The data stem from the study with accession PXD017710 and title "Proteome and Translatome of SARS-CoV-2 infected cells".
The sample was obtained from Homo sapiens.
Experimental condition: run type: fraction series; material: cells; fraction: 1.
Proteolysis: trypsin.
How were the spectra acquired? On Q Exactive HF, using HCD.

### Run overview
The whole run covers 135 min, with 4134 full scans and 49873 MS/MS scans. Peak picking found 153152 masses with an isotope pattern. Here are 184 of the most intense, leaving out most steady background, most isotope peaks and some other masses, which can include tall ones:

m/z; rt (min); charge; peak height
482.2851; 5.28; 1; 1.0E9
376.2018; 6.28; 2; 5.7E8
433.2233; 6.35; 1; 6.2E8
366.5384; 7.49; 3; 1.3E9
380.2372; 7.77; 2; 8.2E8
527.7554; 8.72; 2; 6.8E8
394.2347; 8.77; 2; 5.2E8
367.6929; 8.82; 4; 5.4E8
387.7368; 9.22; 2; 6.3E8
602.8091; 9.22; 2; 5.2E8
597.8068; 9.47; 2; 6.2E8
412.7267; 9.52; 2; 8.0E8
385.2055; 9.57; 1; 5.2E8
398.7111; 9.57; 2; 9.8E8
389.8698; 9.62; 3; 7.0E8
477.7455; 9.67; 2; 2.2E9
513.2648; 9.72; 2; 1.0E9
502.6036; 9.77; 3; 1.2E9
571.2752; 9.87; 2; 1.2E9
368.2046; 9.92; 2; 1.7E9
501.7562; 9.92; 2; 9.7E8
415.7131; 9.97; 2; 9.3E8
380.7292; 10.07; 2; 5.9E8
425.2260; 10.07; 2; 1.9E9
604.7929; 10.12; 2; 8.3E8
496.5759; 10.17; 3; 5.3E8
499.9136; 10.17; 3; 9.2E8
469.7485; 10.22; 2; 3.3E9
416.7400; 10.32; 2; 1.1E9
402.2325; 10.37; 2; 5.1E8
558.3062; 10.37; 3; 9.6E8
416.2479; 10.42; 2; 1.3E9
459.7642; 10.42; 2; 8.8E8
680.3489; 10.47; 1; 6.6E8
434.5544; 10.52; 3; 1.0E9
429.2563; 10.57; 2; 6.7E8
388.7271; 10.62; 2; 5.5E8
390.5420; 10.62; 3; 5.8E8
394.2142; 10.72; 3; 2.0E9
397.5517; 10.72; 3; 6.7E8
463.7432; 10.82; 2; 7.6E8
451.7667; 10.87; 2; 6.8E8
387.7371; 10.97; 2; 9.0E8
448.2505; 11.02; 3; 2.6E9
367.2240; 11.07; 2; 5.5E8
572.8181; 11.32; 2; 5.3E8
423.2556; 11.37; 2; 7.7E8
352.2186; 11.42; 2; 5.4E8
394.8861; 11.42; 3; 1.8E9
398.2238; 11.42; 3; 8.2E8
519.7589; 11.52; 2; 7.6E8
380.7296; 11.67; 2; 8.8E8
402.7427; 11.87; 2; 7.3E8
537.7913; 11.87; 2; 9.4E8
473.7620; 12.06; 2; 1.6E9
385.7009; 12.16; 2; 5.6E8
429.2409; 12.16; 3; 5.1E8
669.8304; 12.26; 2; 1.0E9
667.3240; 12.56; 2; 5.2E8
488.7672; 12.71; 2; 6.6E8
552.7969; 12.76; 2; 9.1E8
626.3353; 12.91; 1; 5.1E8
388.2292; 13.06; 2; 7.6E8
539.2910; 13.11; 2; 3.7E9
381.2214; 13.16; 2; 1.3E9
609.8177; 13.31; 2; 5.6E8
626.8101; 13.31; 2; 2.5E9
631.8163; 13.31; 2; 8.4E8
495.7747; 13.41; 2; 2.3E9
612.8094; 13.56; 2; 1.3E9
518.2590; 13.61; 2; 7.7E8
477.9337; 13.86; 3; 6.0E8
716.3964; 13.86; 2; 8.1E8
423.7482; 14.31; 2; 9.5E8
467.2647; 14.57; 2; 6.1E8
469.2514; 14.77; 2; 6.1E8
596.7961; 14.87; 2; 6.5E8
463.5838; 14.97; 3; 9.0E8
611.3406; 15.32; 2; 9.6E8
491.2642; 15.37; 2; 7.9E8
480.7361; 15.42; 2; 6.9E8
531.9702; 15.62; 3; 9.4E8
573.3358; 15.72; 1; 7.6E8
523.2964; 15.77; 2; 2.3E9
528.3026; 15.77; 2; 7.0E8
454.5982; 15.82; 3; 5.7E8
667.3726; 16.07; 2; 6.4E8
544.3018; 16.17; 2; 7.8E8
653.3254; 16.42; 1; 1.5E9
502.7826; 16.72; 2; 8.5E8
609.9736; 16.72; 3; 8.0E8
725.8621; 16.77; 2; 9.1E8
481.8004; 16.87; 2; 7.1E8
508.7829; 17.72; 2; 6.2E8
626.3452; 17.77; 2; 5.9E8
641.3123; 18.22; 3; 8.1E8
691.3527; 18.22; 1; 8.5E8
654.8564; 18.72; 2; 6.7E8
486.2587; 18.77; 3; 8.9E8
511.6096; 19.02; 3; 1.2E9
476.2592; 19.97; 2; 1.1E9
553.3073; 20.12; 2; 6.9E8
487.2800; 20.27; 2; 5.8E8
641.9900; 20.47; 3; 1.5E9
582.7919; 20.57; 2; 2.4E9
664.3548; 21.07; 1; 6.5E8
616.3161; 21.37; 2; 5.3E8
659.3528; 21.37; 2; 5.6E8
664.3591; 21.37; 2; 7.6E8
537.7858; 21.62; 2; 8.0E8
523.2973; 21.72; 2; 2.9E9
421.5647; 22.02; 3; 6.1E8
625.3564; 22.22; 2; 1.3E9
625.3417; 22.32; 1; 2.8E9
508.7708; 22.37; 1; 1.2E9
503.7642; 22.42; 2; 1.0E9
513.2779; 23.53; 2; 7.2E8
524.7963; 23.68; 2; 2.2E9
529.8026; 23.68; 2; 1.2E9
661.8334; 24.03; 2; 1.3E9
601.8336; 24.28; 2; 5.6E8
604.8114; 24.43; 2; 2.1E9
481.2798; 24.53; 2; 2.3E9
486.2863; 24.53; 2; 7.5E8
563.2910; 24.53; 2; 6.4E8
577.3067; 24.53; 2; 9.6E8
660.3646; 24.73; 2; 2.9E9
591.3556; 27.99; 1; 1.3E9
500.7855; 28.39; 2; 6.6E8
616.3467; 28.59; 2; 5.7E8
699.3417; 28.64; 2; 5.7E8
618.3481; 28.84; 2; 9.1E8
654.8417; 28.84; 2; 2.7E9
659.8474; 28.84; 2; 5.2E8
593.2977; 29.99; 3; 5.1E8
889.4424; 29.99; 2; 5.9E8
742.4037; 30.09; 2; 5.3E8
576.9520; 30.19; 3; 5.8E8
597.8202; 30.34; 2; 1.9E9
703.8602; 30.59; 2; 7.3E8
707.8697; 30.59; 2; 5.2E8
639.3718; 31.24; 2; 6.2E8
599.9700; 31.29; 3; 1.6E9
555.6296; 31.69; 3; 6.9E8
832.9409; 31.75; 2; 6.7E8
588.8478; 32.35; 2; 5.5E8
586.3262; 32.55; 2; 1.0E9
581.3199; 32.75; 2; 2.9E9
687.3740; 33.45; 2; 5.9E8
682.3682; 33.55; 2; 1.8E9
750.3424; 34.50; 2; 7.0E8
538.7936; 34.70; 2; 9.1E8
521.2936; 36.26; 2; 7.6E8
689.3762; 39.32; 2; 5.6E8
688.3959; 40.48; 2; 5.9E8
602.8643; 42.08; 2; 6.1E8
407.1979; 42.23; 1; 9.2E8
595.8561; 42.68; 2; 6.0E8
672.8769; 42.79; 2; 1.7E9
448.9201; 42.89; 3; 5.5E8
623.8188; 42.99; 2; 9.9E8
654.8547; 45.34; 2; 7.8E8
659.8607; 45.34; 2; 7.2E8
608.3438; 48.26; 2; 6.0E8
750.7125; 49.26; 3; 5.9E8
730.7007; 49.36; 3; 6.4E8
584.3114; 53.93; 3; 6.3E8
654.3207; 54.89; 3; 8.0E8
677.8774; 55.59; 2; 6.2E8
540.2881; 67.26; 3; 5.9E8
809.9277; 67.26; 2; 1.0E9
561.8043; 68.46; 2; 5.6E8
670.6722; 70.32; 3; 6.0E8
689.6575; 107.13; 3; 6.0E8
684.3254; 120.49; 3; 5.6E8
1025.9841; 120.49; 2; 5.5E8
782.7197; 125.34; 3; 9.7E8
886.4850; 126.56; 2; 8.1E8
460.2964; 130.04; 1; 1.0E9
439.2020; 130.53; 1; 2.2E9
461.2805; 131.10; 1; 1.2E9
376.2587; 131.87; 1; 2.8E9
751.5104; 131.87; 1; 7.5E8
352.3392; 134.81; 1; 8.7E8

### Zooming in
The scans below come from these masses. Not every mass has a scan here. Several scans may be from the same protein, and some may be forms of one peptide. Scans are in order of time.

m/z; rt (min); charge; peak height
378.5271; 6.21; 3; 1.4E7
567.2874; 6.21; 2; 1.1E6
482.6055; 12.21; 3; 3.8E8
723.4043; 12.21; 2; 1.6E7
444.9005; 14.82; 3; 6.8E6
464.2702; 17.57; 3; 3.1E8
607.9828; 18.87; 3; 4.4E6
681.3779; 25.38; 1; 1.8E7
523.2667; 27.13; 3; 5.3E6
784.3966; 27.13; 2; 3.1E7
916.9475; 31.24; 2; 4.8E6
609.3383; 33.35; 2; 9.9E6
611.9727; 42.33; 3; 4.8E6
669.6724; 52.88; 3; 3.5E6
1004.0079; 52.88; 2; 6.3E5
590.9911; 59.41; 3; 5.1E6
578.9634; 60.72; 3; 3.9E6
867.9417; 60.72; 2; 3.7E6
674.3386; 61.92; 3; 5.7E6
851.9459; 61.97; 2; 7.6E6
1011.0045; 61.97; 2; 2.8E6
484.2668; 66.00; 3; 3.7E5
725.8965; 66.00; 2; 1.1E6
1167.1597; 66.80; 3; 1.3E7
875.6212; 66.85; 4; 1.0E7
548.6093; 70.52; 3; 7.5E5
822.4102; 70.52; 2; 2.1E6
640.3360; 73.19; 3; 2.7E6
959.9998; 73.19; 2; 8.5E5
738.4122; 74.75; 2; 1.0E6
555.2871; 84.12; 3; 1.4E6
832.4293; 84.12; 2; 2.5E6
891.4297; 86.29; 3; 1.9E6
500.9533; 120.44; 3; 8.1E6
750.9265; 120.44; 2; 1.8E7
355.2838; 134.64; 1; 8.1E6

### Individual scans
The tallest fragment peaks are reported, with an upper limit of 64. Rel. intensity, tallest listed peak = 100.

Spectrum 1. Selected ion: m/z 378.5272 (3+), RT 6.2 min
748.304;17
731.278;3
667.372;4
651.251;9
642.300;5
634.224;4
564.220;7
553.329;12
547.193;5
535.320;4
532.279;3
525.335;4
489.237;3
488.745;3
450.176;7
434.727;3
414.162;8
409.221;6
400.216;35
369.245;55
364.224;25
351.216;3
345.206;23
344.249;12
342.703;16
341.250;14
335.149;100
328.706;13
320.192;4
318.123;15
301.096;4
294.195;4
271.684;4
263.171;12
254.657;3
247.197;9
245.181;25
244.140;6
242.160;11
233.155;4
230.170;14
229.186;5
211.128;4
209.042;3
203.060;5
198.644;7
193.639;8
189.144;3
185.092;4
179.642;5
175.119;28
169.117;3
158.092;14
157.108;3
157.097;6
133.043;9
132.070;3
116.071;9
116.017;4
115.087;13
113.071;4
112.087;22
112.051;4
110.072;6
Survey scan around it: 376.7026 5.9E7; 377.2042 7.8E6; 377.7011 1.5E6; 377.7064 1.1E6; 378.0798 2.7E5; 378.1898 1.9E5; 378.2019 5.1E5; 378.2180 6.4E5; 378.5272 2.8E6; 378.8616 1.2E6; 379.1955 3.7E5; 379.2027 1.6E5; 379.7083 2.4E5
Fragment annotation: 175.119 y1 +R, 335.149 y2 +C(cam), 450.176 y3 +D, 564.220 y4 +N, 651.251 y5 +S, 748.304 y6 +P, 193.639 b1 2+ +(tmt)-R, 342.703 b4 2+ +PSN, 400.216 b5 2+ +D, 157.108 y1-H2O, 158.092 y1-NH3, 318.123 y2-NH3, 547.193 y4-NH3, 634.224 y5-NH3, 731.278 y6-NH3, 553.329 b3-NH3, 667.372 b4-NH3, 157.097 int PS-CO, 185.092 int PS, 414.162 int PSND, 112.087 immonium R-NH3, 133.043 immonium C(cam), 230.170 intact tag
Suggested sequence: (tmt)-RPSNDC(cam)R, probability 0.99
Protein: Sushi domain-containing protein 2 (SUSD2, Q9UGT4)

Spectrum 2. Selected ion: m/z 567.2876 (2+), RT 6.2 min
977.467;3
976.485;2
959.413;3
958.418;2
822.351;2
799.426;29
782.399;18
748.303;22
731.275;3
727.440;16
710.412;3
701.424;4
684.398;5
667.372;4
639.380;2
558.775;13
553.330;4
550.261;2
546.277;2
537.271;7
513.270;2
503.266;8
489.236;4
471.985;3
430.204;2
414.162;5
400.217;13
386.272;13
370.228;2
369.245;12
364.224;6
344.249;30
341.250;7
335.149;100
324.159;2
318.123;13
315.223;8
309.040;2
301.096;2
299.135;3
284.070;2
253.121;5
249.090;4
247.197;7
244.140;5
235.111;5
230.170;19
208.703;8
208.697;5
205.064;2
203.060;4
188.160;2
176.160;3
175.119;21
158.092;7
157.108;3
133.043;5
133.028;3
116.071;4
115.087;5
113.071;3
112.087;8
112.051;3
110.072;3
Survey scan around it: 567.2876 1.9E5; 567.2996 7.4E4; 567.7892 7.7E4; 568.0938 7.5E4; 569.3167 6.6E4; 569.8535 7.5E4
The same neutral mass as scan 1, at another charge and at about the same time. The peaks in common include that scan's b5 2+, y1, y2 and y6.
Fragment annotation: 175.119 y1 +R, 335.149 y2 +C(cam), 748.303 y6, 386.272 b1 +(tmt)-R, 684.398 b4 +PSN, 799.426 b5 +D, 400.217 b5 2+, 157.108 y1-H2O, 158.092 y1-NH3, 318.123 y2-NH3, 731.275 y6-NH3, 553.330 b3-NH3, 667.372 b4-NH3, 782.399 b5-NH3, 558.775 precursor-NH3 2+, 299.135 int PSN, 414.162 int PSND, 112.087 immonium R-NH3, 133.043 immonium C(cam), 230.170 intact tag
Suggested sequence: (tmt)-RPSNDC(cam)R, probability 0.90
Protein: Sushi domain-containing protein 2 (SUSD2, Q9UGT4)

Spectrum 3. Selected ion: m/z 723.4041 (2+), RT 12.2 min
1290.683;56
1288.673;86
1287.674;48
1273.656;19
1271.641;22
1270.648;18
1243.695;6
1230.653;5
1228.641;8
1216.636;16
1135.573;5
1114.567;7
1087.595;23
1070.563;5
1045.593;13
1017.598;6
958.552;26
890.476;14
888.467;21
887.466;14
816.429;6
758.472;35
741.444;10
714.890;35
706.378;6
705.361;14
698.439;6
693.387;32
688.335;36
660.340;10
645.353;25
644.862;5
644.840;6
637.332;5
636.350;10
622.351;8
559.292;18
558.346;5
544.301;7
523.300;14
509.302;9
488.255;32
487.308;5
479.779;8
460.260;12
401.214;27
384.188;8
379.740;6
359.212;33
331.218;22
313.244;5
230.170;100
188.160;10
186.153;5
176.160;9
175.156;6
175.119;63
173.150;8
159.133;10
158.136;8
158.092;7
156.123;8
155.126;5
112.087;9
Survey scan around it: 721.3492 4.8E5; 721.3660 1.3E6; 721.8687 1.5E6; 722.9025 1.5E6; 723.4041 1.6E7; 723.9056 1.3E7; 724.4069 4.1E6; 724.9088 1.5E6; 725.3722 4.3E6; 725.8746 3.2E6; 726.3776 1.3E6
Fragment annotation: 175.119 y1 +R, 401.214 y3 +PE, 758.472 y4 +K(tmt), 379.740 y4 2+, 958.552 y6 +AE, 479.779 y6 2+, 1087.595 y7 +E, 544.301 y7 2+, 359.212 b1 +(tmt)-E, 488.255 b2 +E, 559.292 b3 +A, 688.335 b4 +E, 1045.593 b5 +K(tmt), 523.300 b5 2+, 636.350 b7 2+ +PE, 158.092 y1-NH3, 384.188 y3-NH3, 741.444 y4-NH3, 1070.563 y7-NH3, 331.218 a1, 460.260 a2, 660.340 a4, 1017.598 a5, 714.890 precursor-NH3 2+, 487.308 int EK(tmt), 558.346 int AEK(tmt), 112.087 immonium R-NH3, 230.170 intact tag
Suggested sequence: (tmt)-EEAEK(tmt)PER, probability 0.99
Protein: Glucosidase 2 subunit beta (PRKCSH, P14314)

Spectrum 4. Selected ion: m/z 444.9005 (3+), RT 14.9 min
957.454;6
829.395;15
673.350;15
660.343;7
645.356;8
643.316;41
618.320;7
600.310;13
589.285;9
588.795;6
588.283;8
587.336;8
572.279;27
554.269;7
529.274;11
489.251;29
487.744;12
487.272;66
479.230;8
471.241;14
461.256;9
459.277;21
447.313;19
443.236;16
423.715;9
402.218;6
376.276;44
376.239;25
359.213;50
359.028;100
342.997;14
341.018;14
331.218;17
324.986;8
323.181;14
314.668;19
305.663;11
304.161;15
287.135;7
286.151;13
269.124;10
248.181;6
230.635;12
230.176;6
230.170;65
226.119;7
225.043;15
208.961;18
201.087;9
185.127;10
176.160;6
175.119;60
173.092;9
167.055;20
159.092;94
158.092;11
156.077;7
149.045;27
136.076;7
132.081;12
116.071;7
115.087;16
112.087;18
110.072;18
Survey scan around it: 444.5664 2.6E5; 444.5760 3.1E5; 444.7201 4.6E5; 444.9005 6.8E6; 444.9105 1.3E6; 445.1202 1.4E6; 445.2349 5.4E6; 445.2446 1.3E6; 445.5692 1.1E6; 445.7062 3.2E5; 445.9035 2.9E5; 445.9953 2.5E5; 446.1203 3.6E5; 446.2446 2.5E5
Fragment annotation: 175.119 y1 +R, 304.161 y2 +E, 230.635 y3 2+ +R, 660.343 y5 +AE, 423.715 y6 2+ +W, 487.744 y7 2+ +Q, 359.213 b1 +(tmt)-E, 487.272 b2 +Q, 673.350 b3 +W, 158.092 y1-NH3, 286.151 y2-H2O, 287.135 y2-NH3, 443.236 y3-NH3, 572.279 y4-NH3, 643.316 y5-NH3, 829.395 y6-NH3, 957.454 y7-NH3, 479.230 y7-NH3 2+, 331.218 a1, 459.277 a2, 645.356 a3, 173.092 int AE-CO, 201.087 int AE, 112.087 immonium R-NH3, 159.092 immonium W, 230.170 intact tag
Suggested sequence: (tmt)-EQWAERER, probability 0.99
Protein: Apoptotic chromatin condensation inducer in the nucleus (ACIN1, Q9UKV3)

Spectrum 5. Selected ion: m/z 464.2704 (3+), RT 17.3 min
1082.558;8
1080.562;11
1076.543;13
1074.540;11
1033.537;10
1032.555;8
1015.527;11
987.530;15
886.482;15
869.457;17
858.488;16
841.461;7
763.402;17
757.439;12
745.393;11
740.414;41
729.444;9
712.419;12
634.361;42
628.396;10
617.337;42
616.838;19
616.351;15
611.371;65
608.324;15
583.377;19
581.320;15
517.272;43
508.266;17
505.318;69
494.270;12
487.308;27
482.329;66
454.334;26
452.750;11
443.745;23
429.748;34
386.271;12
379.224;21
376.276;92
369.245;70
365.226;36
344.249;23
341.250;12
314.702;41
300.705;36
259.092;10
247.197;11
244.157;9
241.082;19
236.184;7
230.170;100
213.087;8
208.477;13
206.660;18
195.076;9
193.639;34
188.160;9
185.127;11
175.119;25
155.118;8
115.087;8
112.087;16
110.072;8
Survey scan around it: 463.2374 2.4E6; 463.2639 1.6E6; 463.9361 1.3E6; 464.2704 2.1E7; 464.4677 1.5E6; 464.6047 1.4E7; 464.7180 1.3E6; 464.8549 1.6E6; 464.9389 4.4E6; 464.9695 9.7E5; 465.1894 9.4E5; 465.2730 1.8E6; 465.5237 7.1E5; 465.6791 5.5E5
Fragment annotation: 376.276 y1 +K(tmt), 505.318 y2 +E, 634.361 y3 +E, 763.402 y4 +E, 386.271 b1 +(tmt)-R, 193.639 b1 2+, 628.396 b3 +LE, 314.702 b3 2+, 757.439 b4 +E, 379.224 b4 2+, 886.482 b5 +E, 443.745 b5 2+, 1015.527 b6 +E, 508.266 b6 2+, 487.308 y2-H2O, 244.157 y2-H2O 2+, 616.351 y3-H2O, 617.337 y3-NH3, 745.393 y4-H2O, 482.329 b2-NH3, 611.371 b3-NH3, 740.414 b4-NH3, 869.457 b5-NH3, 729.444 a4, 858.488 a5, 987.530 a6, 241.082 int EE-H2O, 259.092 int EE, 112.087 immonium R-NH3, 230.170 intact tag
Suggested sequence: (tmt)-RLEEEEK(tmt), probability 0.70; alternatively (tmt)-RIEEEEK(tmt), probability 0.25
Protein: Microtubule-actin cross-linking factor 1, isoforms 1/2/3/4/5 (MACF1, Q9UPN3) (or a close relative)

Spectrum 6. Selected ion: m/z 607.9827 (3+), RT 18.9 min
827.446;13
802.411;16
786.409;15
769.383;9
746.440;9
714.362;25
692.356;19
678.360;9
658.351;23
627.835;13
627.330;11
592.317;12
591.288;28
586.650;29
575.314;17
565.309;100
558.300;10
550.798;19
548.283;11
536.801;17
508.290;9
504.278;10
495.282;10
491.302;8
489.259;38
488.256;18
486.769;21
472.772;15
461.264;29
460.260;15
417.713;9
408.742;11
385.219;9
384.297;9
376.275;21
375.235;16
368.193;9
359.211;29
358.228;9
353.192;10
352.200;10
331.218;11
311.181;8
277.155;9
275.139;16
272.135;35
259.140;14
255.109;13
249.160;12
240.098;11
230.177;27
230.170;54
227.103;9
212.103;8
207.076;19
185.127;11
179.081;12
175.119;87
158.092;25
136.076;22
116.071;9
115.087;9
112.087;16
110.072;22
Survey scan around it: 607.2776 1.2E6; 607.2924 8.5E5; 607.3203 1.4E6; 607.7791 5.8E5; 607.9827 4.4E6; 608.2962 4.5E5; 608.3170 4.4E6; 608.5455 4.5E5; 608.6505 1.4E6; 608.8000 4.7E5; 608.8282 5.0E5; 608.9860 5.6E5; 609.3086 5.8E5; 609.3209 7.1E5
Fragment annotation: 175.119 y1 +R, 375.235 y3 +VT, 504.278 y4 +E, 575.314 y5 +A, 359.211 b1 +(tmt)-E, 486.769 b6 2+, 550.798 b7 2+ +Q, 158.092 y1-NH3, 259.140 y2-NH3, 658.351 y6-CH4SO, 786.409 y7-CH4SO, 627.330 b3-NH3, 714.362 b4-NH3, 827.446 b5-NH3, 331.218 a1, 586.650 precursor-CH4SO 3+, 112.087 immonium R-NH3, 230.170 intact tag
Suggested sequence: (tmt)-ERESLQQM(ox)AEVTR, probability 0.95
Protein: Glucosidase 2 subunit beta (PRKCSH, P14314)

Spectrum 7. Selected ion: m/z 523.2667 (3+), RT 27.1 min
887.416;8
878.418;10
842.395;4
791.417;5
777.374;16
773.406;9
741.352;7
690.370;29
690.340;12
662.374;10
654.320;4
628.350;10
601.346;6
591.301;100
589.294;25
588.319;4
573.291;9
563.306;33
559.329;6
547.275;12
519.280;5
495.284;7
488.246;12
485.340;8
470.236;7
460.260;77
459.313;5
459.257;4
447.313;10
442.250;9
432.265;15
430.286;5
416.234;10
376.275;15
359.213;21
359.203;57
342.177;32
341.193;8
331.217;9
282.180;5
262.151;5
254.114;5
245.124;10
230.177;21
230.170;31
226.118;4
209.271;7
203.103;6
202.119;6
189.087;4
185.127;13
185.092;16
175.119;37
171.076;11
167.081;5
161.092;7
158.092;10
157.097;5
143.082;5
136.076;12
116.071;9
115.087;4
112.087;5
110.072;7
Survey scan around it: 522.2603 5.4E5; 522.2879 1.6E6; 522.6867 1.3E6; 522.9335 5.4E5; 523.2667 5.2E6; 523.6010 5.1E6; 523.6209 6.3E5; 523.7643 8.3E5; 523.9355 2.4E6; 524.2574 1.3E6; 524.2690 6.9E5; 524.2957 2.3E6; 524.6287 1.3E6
Fragment annotation: 175.119 y1 +R, 262.151 y2 +S, 359.203 y3 +P, 488.246 y4 +E, 589.294 y5 +T, 690.340 y6 +T, 777.374 y7 +S, 878.418 y8 +T, 359.213 b1 +(tmt)-E, 460.260 b2 +T, 591.301 b3 +M, 690.370 b4 +V, 791.417 b5 +T, 158.092 y1-NH3, 245.124 y2-NH3, 341.193 y3-H2O, 342.177 y3-NH3, 470.236 y4-H2O, 442.250 b2-H2O, 573.291 b3-H2O, 773.406 b5-H2O, 331.217 a1, 432.265 a2, 563.306 a3, 662.374 a4, 157.097 int PS-CO, 161.092 int TS-CO, 167.081 int PS-H2O, 171.076 int TS-H2O, 185.092 int PS, 189.087 int TS, 203.103 int TT, 112.087 immonium R-NH3, 230.170 intact tag
Suggested sequence: (tmt)-ETMVTSTTEPSR, probability 0.99
Protein: Glucosidase 2 subunit beta (PRKCSH, P14314)

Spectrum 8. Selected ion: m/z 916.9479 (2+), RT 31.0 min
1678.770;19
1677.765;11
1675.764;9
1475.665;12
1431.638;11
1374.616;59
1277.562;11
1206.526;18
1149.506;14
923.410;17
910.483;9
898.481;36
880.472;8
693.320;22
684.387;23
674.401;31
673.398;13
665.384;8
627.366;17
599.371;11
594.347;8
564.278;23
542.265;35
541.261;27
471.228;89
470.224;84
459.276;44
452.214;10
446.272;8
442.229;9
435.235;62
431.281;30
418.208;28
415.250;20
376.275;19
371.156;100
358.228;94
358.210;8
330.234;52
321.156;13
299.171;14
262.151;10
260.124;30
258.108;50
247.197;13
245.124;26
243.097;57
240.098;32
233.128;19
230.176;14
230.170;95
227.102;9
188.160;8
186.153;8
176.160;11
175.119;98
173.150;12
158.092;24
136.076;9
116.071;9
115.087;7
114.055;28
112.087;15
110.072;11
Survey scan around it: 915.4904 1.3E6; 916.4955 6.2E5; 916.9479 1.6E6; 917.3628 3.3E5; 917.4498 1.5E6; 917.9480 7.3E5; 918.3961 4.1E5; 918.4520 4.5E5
Fragment annotation: 175.119 y1 +R, 435.235 y3 +PY, 564.278 y4 +E, 693.320 y5 +E, 923.410 y7 +TE, 1149.506 y9 +PE, 1206.526 y10 +G, 1277.562 y11 +A, 1374.616 y12 +P, 1475.665 y13 +T, 358.228 b1 +(tmt)-Q, 459.276 b2 +T, 627.366 b4 +PA, 684.387 b5 +G, 910.483 b7 +PE, 158.092 y1-NH3, 321.156 y2-NH3, 418.208 y3-NH3, 330.234 a1, 431.281 a2, 599.371 a4, 452.214 int PAGPE, 112.087 immonium R-NH3, 136.076 immonium Y, 230.170 intact tag
Suggested sequence: (tmt)-QTPAGPETEEEPYR, probability 0.99
Protein: Metaxin-1 (MTX1, Q13505)

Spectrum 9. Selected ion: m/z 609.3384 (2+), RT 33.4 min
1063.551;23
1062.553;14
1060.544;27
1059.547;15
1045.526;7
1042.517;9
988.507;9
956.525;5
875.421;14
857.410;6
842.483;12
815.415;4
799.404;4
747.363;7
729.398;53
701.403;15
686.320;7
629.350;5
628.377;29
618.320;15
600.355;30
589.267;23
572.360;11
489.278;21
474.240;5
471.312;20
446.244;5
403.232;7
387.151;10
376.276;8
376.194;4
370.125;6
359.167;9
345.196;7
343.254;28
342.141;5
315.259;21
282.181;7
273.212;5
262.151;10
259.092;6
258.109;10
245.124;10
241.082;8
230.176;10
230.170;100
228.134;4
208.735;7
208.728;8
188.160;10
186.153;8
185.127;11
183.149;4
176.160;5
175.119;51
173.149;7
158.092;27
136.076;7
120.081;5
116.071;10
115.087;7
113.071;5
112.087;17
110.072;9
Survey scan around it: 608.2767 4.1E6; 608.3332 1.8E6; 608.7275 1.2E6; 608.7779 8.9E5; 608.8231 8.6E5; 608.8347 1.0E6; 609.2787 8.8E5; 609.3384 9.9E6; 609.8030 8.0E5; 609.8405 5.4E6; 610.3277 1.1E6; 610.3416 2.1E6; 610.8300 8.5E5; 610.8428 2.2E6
Fragment annotation: 175.119 y1 +R, 262.151 y2 +S, 376.194 y3 +N, 489.278 y4 +L, 618.320 y5 +E, 747.363 y6 +E, 875.421 y7 +Q, 343.254 b1 +(tmt)-I, 471.312 b2 +Q, 600.355 b3 +E, 729.398 b4 +E, 842.483 b5 +L, 956.525 b6 +N, 158.092 y1-NH3, 245.124 y2-NH3, 359.167 y3-NH3, 857.410 y7-H2O, 315.259 a1, 572.360 a3, 701.403 a4, 228.134 int LN, 241.082 int EE-H2O, 258.109 int QE, 259.092 int EE, 387.151 int QEE, 112.087 immonium R-NH3, 230.170 intact tag
Suggested sequence: (tmt)-IQEELNSR, probability 0.99
Protein: Microtubule-actin cross-linking factor 1, isoforms 1/2/3/4/5 (MACF1, Q9UPN3)
Apparently also in the isolation window: (tmt)-DEDPLAATR (2+, m/z 608.82): 474.240 b2, 589.267 b3, 628.377 y6, 686.320 b4, 799.404 b5

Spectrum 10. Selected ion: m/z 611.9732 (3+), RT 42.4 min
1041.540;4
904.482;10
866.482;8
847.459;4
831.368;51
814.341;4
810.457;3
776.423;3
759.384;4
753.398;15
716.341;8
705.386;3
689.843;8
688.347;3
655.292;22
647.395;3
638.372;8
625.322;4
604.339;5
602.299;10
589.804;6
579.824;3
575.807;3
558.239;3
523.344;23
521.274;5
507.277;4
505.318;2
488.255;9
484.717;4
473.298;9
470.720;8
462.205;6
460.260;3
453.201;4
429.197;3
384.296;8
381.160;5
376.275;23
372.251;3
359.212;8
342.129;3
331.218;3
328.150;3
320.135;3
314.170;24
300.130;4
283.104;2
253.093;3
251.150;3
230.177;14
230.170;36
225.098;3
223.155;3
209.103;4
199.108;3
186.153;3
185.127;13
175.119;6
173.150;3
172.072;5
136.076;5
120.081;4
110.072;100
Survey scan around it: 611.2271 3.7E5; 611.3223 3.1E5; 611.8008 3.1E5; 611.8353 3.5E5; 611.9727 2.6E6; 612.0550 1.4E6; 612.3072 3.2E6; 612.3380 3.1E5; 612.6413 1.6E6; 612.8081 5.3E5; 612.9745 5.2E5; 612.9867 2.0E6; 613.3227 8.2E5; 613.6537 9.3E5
Fragment annotation: 376.275 y1 +K(tmt), 523.344 y2 +F, 638.372 y3 +D, 753.398 y4 +D, 866.482 y5 +L, 359.212 b1 +(tmt)-E, 488.255 b2 +E, 602.299 b3 +N, 716.341 b4 +N, 831.368 b5 +D, 484.717 b6 2+ +H, 814.341 b5-NH3, 331.218 a1, 460.260 a2, 688.347 a4, 223.155 int HL-CO, 225.098 int DH-CO, 251.150 int HL, 253.093 int DH, 110.072 immonium H, 120.081 immonium F, 230.170 intact tag
Suggested sequence: (tmt)-EENNDHLDDFK(tmt), probability 0.99
Protein: Ubiquitin carboxyl-terminal hydrolase 8 (USP8, P40818)

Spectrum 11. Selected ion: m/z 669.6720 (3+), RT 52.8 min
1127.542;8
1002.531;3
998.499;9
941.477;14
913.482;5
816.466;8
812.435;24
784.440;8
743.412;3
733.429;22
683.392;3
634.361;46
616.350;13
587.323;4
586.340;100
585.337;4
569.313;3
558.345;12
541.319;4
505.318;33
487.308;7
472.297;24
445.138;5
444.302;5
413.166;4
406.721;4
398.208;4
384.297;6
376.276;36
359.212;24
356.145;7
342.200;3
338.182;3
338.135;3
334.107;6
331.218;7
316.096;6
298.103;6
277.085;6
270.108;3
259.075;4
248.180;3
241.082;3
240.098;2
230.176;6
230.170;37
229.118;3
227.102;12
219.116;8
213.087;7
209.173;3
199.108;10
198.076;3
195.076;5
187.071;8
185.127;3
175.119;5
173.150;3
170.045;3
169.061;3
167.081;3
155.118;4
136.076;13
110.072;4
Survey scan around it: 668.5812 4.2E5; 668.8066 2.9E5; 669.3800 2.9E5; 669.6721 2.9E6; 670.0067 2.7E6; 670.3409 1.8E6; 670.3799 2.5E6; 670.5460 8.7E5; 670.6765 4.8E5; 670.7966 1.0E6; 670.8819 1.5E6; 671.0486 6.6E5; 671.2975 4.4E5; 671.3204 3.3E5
Fragment annotation: 376.276 y1 +K(tmt), 505.318 y2 +E, 634.361 y3 +E, 733.429 y4 +V, 359.212 b1 +(tmt)-E, 472.297 b2 +L, 586.340 b3 +N, 683.392 b4 +P, 812.435 b5 +E, 941.477 b6 +E, 998.499 b7 +G, 1127.542 b8 +E, 487.308 y2-H2O, 616.350 y3-H2O, 816.466 y5-CH4SO, 1002.531 y7-CH4SO, 569.313 b3-NH3, 331.218 a1, 444.302 a2, 558.345 a3, 784.440 a5, 913.482 a6, 169.061 int EG-H2O, 187.071 int EG, 199.108 int PE-CO, 227.102 int PE, 229.118 int VE, 259.075 int EM(ox)-H2O, 277.085 int EM(ox), 316.096 int GEM(ox)-H2O, 334.107 int GEM(ox), 338.135 int PEE-H2O, 356.145 int PEE, 413.166 int PEEG, 230.170 intact tag
Suggested sequence: (tmt)-ELNPEEGEM(ox)VEEK(tmt), probability 0.99
Protein: Microtubule-actin cross-linking factor 1, isoforms 1/2/3/4/5 (MACF1, Q9UPN3)

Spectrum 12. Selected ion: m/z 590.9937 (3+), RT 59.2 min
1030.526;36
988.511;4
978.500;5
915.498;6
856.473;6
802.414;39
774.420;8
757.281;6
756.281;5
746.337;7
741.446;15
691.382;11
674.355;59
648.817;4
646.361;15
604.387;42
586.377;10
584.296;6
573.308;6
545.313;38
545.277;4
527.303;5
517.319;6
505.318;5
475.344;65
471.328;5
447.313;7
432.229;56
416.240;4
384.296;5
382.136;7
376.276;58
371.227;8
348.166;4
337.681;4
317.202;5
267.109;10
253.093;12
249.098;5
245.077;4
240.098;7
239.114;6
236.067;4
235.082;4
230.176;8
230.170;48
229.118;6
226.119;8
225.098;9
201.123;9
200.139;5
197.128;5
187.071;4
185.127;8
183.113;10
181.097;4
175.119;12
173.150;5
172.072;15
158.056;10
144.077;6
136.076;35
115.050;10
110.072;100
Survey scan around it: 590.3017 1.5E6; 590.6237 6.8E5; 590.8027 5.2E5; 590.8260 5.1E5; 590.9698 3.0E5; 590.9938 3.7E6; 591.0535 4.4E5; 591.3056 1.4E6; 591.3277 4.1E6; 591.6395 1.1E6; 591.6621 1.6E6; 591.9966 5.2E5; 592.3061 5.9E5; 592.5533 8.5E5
Fragment annotation: 376.276 y1 +K(tmt), 475.344 y2 +V, 604.387 y3 +E, 741.446 y4 +H, 371.227 y4 2+, 856.473 y5 +D, 317.202 b1 +(tmt)-S, 432.229 b2 +D, 545.313 b3 +L, 674.355 b4 +E, 802.414 b5 +Q, 915.498 b6 +L, 1030.526 b7 +D, 584.296 b8 2+ +H, 648.817 b9 2+ +E, 586.377 y3-H2O, 527.303 b3-H2O, 517.319 a3, 646.361 a4, 774.420 a5, 201.123 int DL-CO, 225.098 int DH-CO, 229.118 int DL, 239.114 int HE-CO, 249.098 int HE-H2O, 253.093 int DH, 267.109 int HE, 382.136 int DHE, 110.072 immonium H, 230.170 intact tag
Suggested sequence: (tmt)-SDLEQLDHEVK(tmt), probability 0.99
Protein: Microtubule-actin cross-linking factor 1, isoforms 1/2/3/4/5 (MACF1, Q9UPN3)

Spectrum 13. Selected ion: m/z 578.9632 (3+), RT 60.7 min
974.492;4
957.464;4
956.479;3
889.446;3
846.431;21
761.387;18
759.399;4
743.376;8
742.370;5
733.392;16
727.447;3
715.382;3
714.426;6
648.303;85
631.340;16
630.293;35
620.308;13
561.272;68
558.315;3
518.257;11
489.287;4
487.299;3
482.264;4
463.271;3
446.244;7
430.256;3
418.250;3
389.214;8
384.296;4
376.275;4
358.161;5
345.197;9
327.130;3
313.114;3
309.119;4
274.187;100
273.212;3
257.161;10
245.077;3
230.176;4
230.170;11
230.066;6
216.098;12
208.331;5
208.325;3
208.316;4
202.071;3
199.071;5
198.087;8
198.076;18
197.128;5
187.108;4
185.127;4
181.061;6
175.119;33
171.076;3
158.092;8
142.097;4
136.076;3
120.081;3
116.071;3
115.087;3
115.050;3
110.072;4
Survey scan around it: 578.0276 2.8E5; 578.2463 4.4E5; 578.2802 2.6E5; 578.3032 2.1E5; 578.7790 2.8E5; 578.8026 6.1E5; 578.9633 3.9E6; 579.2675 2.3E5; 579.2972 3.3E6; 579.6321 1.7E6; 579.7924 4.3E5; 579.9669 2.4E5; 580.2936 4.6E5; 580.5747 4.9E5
Fragment annotation: 175.119 y1 +R, 274.187 y2 +V, 389.214 y3 +D, 518.257 y4 +E, 631.340 y5 +I, 759.399 y6 +Q, 846.431 y7 +S, 974.492 y8 +Q, 345.197 b1 +(tmt)-D, 446.244 b2 +T, 561.272 b3 +D, 648.303 b4 +S, 761.387 b5 +L, 889.446 b6 +Q, 158.092 y1-NH3, 257.161 y2-NH3, 742.370 y6-NH3, 956.479 y8-H2O, 957.464 y8-NH3, 630.293 b4-H2O, 743.376 b5-H2O, 418.250 a2, 620.308 a4, 733.392 a5, 198.087 int QS-H2O, 216.098 int QS, 245.077 int ED, 358.161 int IED, 230.170 intact tag
Suggested sequence: (tmt)-DTDSLQSQIEDVR, probability 0.99
Protein: Microtubule-actin cross-linking factor 1, isoforms 1/2/3/4/5 (MACF1, Q9UPN3)

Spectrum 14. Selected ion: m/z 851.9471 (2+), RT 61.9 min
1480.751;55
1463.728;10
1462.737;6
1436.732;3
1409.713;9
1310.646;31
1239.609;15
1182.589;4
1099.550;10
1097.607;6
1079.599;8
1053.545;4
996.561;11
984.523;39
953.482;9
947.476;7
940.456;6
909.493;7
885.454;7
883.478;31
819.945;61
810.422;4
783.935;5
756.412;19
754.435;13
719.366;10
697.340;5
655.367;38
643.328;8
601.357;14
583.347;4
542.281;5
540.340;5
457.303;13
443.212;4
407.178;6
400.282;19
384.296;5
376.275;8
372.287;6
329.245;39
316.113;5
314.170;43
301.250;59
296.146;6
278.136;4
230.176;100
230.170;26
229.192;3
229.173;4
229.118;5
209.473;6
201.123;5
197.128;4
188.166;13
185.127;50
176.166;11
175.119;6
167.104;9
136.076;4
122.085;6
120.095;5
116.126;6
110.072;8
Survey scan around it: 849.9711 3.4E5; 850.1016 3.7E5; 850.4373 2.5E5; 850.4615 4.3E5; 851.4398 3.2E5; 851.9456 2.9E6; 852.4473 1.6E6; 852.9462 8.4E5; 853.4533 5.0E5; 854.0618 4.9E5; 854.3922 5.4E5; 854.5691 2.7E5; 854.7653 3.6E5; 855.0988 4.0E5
Fragment annotation: nothing assigned
Suggested sequence: none found

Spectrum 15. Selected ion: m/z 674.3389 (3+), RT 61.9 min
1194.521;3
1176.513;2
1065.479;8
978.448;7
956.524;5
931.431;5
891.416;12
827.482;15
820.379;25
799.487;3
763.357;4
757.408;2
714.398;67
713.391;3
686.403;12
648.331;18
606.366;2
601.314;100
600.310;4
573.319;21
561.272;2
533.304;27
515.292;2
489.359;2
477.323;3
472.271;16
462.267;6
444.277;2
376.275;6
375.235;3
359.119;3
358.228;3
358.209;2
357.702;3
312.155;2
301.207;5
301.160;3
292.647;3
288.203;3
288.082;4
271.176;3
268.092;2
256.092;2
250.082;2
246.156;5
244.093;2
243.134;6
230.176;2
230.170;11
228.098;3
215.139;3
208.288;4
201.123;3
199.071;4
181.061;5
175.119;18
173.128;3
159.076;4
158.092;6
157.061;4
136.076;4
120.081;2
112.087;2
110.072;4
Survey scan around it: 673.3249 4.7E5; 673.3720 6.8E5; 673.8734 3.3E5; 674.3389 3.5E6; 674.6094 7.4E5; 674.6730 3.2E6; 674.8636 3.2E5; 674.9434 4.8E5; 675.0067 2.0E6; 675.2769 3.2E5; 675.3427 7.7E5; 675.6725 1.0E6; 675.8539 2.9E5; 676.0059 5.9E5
Fragment annotation: 175.119 y1 +R, 288.203 y2 +L, 375.235 y3 +S, 462.267 y4 +S, 533.304 y5 +A, 648.331 y6 +D, 763.357 y7 +D, 820.379 y8 +G, 891.416 y9 +A, 978.448 y10 +S, 1065.479 y11 +S, 1194.521 y12 +E, 301.207 b1 +(tmt)-A, 358.228 b2 +G, 472.271 b3 +N, 601.314 b4 +E, 714.398 b5 +L, 827.482 b6 +L, 956.524 b7 +E, 158.092 y1-NH3, 271.176 y2-NH3, 358.209 y3-NH3, 515.292 y5-H2O, 1176.513 y12-H2O, 444.277 a3, 573.319 a4, 686.403 a5, 799.487 a6, 159.076 int SA, 173.128 int SL-CO, 201.123 int SL, 215.139 int EL-CO, 243.134 int EL, 244.093 int NE, 288.082 int GDD, 359.119 int AGDD, 112.087 immonium R-NH3, 230.170 intact tag
Suggested sequence: (tmt)-AGNELLESSAGDDASSLR, probability 0.99
Protein: Microtubule-actin cross-linking factor 1, isoforms 1/2/3/4/5 (MACF1, Q9UPN3)

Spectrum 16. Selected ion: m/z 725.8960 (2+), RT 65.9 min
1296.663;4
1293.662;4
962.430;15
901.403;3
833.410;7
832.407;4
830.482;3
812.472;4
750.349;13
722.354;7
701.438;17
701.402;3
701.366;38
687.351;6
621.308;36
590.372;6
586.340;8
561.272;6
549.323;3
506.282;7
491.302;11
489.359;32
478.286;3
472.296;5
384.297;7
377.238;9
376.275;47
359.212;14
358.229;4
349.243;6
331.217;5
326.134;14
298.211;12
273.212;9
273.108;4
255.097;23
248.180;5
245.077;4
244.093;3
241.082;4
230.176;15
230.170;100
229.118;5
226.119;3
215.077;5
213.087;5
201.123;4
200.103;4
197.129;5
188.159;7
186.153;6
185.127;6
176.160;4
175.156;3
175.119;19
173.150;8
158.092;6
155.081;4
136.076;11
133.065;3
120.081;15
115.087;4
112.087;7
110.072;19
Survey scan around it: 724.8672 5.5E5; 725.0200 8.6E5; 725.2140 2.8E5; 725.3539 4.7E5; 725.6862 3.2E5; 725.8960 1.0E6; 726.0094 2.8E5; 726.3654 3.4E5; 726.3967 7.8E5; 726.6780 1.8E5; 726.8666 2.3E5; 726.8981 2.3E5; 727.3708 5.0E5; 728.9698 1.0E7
Fragment annotation: 376.275 y1 +K(tmt), 489.359 y2 +L, 701.438 y4 +PD, 830.482 y5 +E, 377.238 b1 +(tmt)-F, 506.282 b2 +E, 621.308 b3 +D, 750.349 b4 +E, 962.430 b6 +PD, 812.472 y5-H2O, 349.243 a1, 478.286 a2, 722.354 a4, 120.081 immonium F, 230.170 intact tag
Suggested sequence: (tmt)-FEDEPDLK(tmt), probability 0.99
Protein: Sorting nexin-7 (SNX7, Q9UNH6)

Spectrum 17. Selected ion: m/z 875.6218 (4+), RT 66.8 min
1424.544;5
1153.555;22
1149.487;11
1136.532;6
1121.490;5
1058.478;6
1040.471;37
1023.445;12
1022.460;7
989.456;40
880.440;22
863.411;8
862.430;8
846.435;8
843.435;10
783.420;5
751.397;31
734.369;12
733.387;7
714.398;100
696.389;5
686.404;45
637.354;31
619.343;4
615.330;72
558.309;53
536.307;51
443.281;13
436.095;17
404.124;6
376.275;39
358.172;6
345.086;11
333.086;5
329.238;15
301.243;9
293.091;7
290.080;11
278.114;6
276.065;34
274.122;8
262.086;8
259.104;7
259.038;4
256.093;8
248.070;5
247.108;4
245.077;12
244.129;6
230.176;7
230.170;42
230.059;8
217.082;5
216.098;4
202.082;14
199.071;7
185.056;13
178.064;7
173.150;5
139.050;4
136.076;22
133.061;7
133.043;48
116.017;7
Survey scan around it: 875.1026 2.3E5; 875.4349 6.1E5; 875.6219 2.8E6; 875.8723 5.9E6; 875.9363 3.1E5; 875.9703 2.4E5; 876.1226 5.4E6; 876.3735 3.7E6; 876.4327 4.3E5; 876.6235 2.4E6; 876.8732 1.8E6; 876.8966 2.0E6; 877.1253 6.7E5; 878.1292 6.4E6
Fragment annotation: 376.275 y1 +K(tmt), 536.307 y2 +C(cam), 637.354 y3 +T, 751.397 y4 +N, 880.440 y5 +E, 1040.471 y6 +C(cam), 1153.555 y7 +I, 329.238 b1 +(tmt)-V, 443.281 b2 +N, 558.309 b3 +D, 615.330 b4 +G, 714.398 b5 +V, 989.456 b7 +C(cam)D, 1149.487 b8 +C(cam), 1424.544 b10 +C(cam)D, 619.343 y3-H2O, 733.387 y4-H2O, 734.369 y4-NH3, 862.430 y5-H2O, 863.411 y5-NH3, 1022.460 y6-H2O, 1023.445 y6-NH3, 1136.532 y7-NH3, 696.389 b5-H2O, 301.243 a1, 686.404 a5, 1121.490 a8, 199.071 int TD-H2O, 202.082 int NS, 216.098 int NT, 217.082 int TD, 244.129 int SGV, 245.077 int DE, 248.070 int C(cam)D-CO, 259.104 int NSG, 262.086 int TC(cam), 274.122 int IC(cam), 276.065 int C(cam)D, 278.114 int YN, 290.080 int C(cam)E, 333.086 int C(cam)DG, 358.172 int NSGV, 404.124 int C(cam)EN, 436.095 int C(cam)DC(cam), 133.043 immonium C(cam), 136.076 immonium Y, 230.170 intact tag
Suggested sequence: (tmt)-VNDGVC(cam)DC(cam)C(cam)DGTDEYNSGVIC(cam)ENTC(cam)K(tmt), probability 0.99
Protein: Glucosidase 2 subunit beta (PRKCSH, P14314)

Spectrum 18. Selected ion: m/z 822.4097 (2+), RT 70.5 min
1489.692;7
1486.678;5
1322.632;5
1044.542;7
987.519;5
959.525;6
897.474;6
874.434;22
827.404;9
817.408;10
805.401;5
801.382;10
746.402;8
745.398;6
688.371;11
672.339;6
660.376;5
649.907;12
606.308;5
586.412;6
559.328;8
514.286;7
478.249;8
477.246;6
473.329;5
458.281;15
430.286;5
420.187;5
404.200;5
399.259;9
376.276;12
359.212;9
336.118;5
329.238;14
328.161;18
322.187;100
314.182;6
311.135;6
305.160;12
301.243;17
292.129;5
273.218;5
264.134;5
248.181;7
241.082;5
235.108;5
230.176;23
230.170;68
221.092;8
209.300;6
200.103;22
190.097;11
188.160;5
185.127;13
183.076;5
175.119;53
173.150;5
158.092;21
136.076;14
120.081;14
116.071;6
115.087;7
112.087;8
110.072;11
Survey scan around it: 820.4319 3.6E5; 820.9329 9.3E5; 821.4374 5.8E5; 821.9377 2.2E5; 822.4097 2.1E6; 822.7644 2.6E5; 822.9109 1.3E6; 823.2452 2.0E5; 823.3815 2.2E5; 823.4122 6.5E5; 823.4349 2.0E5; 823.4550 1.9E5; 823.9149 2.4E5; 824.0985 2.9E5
Fragment annotation: 175.119 y1 +R, 322.187 y2 +F, 827.404 y7, 329.238 b1 +(tmt)-V, 458.281 b2 +E, 559.328 b3 +T, 688.371 b4 +E, 817.408 b5 +E, 874.434 b6 +G, 987.519 b7 +I, 1044.542 b8 +G, 1322.632 b10 +YD, 158.092 y1-NH3, 305.160 y2-NH3, 420.187 y3-NH3, 301.243 a1, 430.286 a2, 660.376 a4, 959.525 a7, 221.092 int GY, 336.118 int GYD, 112.087 immonium R-NH3, 120.081 immonium F, 136.076 immonium Y, 230.170 intact tag
Suggested sequence: (tmt)-VETEEGIGYDFR, probability 0.99
Protein: Neurobeachin-like protein 2 (NBEAL2, Q6ZNJ1)

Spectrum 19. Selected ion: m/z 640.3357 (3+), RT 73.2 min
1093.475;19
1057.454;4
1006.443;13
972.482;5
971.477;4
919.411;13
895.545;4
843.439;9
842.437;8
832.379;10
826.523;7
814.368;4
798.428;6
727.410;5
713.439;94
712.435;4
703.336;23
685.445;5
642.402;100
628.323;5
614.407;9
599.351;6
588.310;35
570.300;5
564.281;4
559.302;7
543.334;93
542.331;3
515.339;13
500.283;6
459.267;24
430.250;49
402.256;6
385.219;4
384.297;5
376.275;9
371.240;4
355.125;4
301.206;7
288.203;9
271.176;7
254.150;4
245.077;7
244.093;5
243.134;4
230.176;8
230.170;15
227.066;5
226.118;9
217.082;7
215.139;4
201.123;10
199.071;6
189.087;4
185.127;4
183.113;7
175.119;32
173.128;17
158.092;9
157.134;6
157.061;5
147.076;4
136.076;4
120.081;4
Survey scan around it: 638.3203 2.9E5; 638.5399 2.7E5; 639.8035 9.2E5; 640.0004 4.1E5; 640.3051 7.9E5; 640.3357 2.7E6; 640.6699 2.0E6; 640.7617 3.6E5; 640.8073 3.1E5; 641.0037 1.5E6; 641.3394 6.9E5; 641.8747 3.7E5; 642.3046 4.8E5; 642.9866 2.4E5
Fragment annotation: 175.119 y1 +R, 288.203 y2 +L, 459.267 y4 +GN, 588.310 y5 +E, 703.336 y6 +D, 832.379 y7 +E, 919.411 y8 +S, 1006.443 y9 +S, 1093.475 y10 +S, 301.206 b1 +(tmt)-A, 430.250 b2 +E, 543.334 b3 +L, 642.402 b4 +V, 713.439 b5 +A, 826.523 b6 +I, 158.092 y1-NH3, 271.176 y2-NH3, 385.219 y3-NH3, 570.300 y5-H2O, 814.368 y7-H2O, 895.545 b7-H2O, 402.256 a2, 515.339 a3, 614.407 a4, 685.445 a5, 157.134 int AI-CO, 173.128 int IS-CO, 183.113 int IS-H2O, 185.127 int AI, 189.087 int SE-CO, 199.071 int SE-H2O, 201.123 int IS, 215.139 int EL-CO, 217.082 int SE, 227.066 int ED-H2O, 243.134 int EL, 245.077 int ED, 230.170 intact tag
Suggested sequence: (tmt)-AELVAISSSEDEGNLR, probability 0.99
Protein: Microtubule-actin cross-linking factor 1, isoforms 1/2/3/4/5 (MACF1, Q9UPN3)

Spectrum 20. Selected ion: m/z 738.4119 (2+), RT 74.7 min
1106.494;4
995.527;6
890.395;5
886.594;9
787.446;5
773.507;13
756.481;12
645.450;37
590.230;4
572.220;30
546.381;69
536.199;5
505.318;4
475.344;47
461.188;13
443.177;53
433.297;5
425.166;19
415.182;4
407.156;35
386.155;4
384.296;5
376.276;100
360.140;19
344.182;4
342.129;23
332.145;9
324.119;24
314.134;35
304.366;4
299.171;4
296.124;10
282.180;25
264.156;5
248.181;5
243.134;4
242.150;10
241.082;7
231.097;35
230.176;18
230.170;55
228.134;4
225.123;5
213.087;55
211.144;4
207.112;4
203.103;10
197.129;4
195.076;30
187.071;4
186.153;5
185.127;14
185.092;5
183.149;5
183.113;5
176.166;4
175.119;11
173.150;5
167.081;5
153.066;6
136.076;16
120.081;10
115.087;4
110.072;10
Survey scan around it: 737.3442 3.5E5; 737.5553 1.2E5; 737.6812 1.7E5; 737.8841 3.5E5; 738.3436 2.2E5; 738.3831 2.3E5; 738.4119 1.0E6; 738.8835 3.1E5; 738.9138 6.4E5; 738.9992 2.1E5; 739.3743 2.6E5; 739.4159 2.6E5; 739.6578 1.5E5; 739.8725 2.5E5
Fragment annotation: 376.276 y1 +K(tmt), 475.344 y2 +V, 546.381 y3 +A, 645.450 y4 +V, 773.507 y5 +Q, 886.594 y6 +L, 231.097 b2 +(ac)-ST, 360.140 b3 +E, 461.188 b4 +T, 590.230 b5 +E, 756.481 y5-NH3, 213.087 b2-H2O, 342.129 b3-H2O, 443.177 b4-H2O, 572.220 b5-H2O, 203.103 a2, 332.145 a3, 225.123 int EL-H2O, 228.134 int QV, 242.150 int LQ, 243.134 int EL, 299.171 int QVA, 344.182 int TEL, 230.170 intact tag
Suggested sequence: (ac)-STETELQVAVK(tmt), probability 0.99
Protein: Disabled homolog 1 (DAB1, O75553)

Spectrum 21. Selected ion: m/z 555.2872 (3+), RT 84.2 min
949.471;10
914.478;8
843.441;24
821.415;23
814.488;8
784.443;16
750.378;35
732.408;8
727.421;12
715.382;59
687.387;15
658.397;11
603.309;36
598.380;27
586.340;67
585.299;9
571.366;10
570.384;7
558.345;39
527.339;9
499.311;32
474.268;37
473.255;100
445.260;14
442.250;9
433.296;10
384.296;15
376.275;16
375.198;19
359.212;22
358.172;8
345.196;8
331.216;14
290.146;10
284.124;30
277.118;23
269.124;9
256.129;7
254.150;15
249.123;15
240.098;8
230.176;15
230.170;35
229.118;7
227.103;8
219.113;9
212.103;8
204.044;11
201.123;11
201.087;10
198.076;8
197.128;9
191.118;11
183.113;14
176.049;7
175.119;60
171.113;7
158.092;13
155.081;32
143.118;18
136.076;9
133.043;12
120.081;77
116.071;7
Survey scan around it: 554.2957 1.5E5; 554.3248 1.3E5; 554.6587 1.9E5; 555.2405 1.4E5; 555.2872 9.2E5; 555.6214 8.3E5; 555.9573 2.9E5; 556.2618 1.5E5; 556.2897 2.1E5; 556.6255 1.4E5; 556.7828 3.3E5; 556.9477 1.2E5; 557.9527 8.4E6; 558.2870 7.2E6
Fragment annotation: 175.119 y1 +R, 375.198 y3 +AE, 474.268 y4 +V, 603.309 y5 +E, 750.378 y6 +F, 821.415 y7 +A, 949.471 y8 +Q, 359.212 b1 +(tmt)-E, 473.255 b2 +N, 586.340 b3 +L, 715.382 b4 +E, 843.441 b5 +Q, 914.478 b6 +A, 158.092 y1-NH3, 358.172 y3-NH3, 585.299 y5-H2O, 331.216 a1, 445.260 a2, 558.345 a3, 687.387 a4, 143.118 int VA-CO, 171.113 int VA, 191.118 int AF-CO, 201.087 int AE, 201.123 int EV-CO, 219.113 int AF, 229.118 int EV, 249.123 int FE-CO, 277.118 int FE, 120.081 immonium F, 230.170 intact tag
Suggested sequence: (tmt)-ENLEQAFEVAER, probability 0.99
Protein: Microtubule-actin cross-linking factor 1, isoforms 1/2/3/4/5 (MACF1, Q9UPN3)

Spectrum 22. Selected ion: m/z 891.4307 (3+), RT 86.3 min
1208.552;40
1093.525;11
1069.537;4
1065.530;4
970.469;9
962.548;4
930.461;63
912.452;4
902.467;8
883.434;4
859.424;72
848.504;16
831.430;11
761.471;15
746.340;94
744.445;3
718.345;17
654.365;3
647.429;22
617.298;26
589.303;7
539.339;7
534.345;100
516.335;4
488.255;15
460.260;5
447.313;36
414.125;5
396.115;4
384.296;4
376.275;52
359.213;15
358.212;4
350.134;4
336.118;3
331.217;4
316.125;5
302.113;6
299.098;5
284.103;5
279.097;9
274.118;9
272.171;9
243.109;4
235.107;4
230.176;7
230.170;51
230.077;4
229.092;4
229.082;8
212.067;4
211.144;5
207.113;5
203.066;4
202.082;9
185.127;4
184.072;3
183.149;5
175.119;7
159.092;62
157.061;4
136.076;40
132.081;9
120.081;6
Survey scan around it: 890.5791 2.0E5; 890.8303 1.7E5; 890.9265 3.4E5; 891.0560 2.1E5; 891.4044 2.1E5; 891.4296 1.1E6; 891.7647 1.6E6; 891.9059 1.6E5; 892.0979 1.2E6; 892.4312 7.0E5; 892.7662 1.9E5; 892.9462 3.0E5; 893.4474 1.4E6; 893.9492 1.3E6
Fragment annotation: 376.275 y1 +K(tmt), 447.313 y2 +A, 534.345 y3 +S, 647.429 y4 +I, 761.471 y5 +N, 848.504 y6 +S, 962.548 y7 +N, 359.213 b1 +(tmt)-E, 488.255 b2 +E, 617.298 b3 +E, 746.340 b4 +E, 859.424 b5 +L, 930.461 b6 +A, 1093.525 b7 +Y, 1208.552 b8 +D, 516.335 y3-H2O, 744.445 y5-NH3, 912.452 b6-H2O, 331.217 a1, 460.260 a2, 589.303 a3, 718.345 a4, 831.430 a5, 902.467 a6, 1065.530 a7, 184.072 int NS-H2O, 185.127 int LA, 202.082 int NS, 203.066 int SD, 207.113 int AY-CO, 229.092 int NN, 230.077 int DN, 235.107 int AY, 274.118 int WS, 279.097 int YD, 302.113 int DW, 316.125 int NNS, 350.134 int AYD, 136.076 immonium Y, 159.092 immonium W, 230.170 intact tag
Suggested sequence: (tmt)-EEEELAYDWSDNNSNISAK(tmt), probability 0.99
Protein: Microtubule-actin cross-linking factor 1, isoforms 1/2/3/4/5 (MACF1, Q9UPN3)

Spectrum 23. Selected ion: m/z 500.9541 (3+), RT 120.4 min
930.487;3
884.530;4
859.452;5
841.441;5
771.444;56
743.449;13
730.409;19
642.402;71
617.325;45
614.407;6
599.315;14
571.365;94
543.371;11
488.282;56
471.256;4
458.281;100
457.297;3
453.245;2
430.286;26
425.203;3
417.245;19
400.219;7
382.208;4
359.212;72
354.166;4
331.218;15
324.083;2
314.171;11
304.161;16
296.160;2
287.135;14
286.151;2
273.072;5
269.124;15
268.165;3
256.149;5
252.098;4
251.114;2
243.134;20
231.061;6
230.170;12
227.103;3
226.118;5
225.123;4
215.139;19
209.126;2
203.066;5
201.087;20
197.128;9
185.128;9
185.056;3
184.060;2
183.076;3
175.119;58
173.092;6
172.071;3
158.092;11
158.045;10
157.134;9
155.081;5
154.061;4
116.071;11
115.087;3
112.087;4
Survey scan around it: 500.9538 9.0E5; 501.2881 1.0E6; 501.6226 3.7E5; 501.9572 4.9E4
Fragment annotation: 175.119 y1 +R, 304.161 y2 +E, 417.245 y3 +L, 209.126 y3 2+, 488.282 y4 +A, 617.325 y5 +E, 730.409 y6 +L, 859.452 y7 +E, 930.487 y8 +A, 359.212 b1 +(tmt)-E, 458.281 b2 +V, 571.365 b3 +L, 642.402 b4 +A, 771.444 b5 +E, 884.530 b6 +L, 158.092 y1-NH3, 286.151 y2-H2O, 287.135 y2-NH3, 400.219 y3-NH3, 471.256 y4-NH3, 599.315 y5-H2O, 841.441 y7-H2O, 331.218 a1, 430.286 a2, 543.371 a3, 614.407 a4, 743.449 a5, 157.134 int LA-CO, 173.092 int AE-CO, 183.076 int AE-H2O, 185.128 int LA, 201.087 int AE, 215.139 int EL-CO, 225.123 int EL-H2O, 243.134 int EL, 296.160 int LAE-H2O, 314.171 int LAE, 112.087 immonium R-NH3, 230.170 intact tag
Suggested sequence: (tmt)-EVLAELEALER, probability 0.99
Protein: Phosphoenolpyruvate carboxykinase [GTP], mitochondrial (PCK2, Q16822)

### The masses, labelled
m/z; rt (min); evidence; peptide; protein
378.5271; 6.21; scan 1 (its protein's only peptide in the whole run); (tmt)-RPSNDC(cam)R; SUSD2 (rests on one peptide)
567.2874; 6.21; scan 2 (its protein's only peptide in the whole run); (tmt)-RPSNDC(cam)R; SUSD2 (rests on one peptide)
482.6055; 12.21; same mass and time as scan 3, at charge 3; (tmt)-EEAEK(tmt)PER; PRKCSH
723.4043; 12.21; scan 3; (tmt)-EEAEK(tmt)PER; PRKCSH
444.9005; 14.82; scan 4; (tmt)-EQWAERER; ACIN1
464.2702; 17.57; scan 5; (tmt)-RLEEEEK(tmt) (I or L uncertain); MACF1 (or a close relative)
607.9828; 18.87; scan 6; (tmt)-ERESLQQM(ox)AEVTR; PRKCSH
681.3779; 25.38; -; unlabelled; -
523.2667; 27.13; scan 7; (tmt)-ETMVTSTTEPSR; PRKCSH
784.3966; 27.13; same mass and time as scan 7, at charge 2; (tmt)-ETMVTSTTEPSR; PRKCSH
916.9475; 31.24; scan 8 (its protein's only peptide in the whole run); (tmt)-QTPAGPETEEEPYR; MTX1 (rests on one peptide)
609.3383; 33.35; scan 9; (tmt)-IQEELNSR; MACF1
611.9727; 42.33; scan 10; (tmt)-EENNDHLDDFK(tmt); USP8
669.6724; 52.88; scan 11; (tmt)-ELNPEEGEM(ox)VEEK(tmt); MACF1
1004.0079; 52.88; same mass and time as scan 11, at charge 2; (tmt)-ELNPEEGEM(ox)VEEK(tmt); MACF1
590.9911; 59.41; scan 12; (tmt)-SDLEQLDHEVK(tmt); MACF1
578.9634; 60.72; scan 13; (tmt)-DTDSLQSQIEDVR; MACF1
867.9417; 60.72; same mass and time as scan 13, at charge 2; (tmt)-DTDSLQSQIEDVR; MACF1
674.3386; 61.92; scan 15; (tmt)-AGNELLESSAGDDASSLR; MACF1
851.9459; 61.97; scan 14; unlabelled; -
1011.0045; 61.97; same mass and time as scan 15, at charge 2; (tmt)-AGNELLESSAGDDASSLR; MACF1
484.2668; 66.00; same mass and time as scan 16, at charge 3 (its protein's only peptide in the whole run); (tmt)-FEDEPDLK(tmt); SNX7 (rests on one peptide)
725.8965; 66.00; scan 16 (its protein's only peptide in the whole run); (tmt)-FEDEPDLK(tmt); SNX7 (rests on one peptide)
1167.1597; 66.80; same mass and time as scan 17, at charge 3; (tmt)-VNDGVC(cam)DC(cam)C(cam)DGTDEYNSGVIC(cam)ENTC(cam)K(tmt); PRKCSH
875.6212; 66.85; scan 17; (tmt)-VNDGVC(cam)DC(cam)C(cam)DGTDEYNSGVIC(cam)ENTC(cam)K(tmt); PRKCSH
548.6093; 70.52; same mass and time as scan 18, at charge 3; (tmt)-VETEEGIGYDFR; NBEAL2
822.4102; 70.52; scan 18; (tmt)-VETEEGIGYDFR; NBEAL2
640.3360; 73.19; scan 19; (tmt)-AELVAISSSEDEGNLR; MACF1
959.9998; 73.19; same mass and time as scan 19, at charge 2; (tmt)-AELVAISSSEDEGNLR; MACF1
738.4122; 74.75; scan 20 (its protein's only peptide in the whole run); (ac)-STETELQVAVK(tmt); DAB1 (rests on one peptide)
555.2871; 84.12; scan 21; (tmt)-ENLEQAFEVAER; MACF1
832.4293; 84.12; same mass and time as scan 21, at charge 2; (tmt)-ENLEQAFEVAER; MACF1
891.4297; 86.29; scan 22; (tmt)-EEEELAYDWSDNNSNISAK(tmt); MACF1
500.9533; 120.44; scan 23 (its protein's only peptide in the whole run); (tmt)-EVLAELEALER; PCK2 (rests on one peptide)
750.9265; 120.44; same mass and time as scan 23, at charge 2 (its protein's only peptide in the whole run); (tmt)-EVLAELEALER; PCK2 (rests on one peptide)
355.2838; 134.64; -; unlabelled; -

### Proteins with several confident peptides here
- Scans 3, 6, 7 and 17: 4 peptides of Glucosidase 2 subunit beta (PRKCSH, P14314). These scans cover residues 92-117, 123-135, 181-188 and 488-499 of its 528 residues.
- Scans 5, 9, 11, 12, 13, 15, 19, 21 and 22: 9 peptides of Microtubule-actin cross-linking factor 1, isoforms 1/2/3/4/5 (MACF1, Q9UPN3). These scans cover residues 253-264, 572-587, 700-718, 1412-1418, 4550-4557, 4736-4746, 5156-5168, 5849-5861 and 6286-6303 of its 7388 residues. 1 of the peptides could also come from a close relative.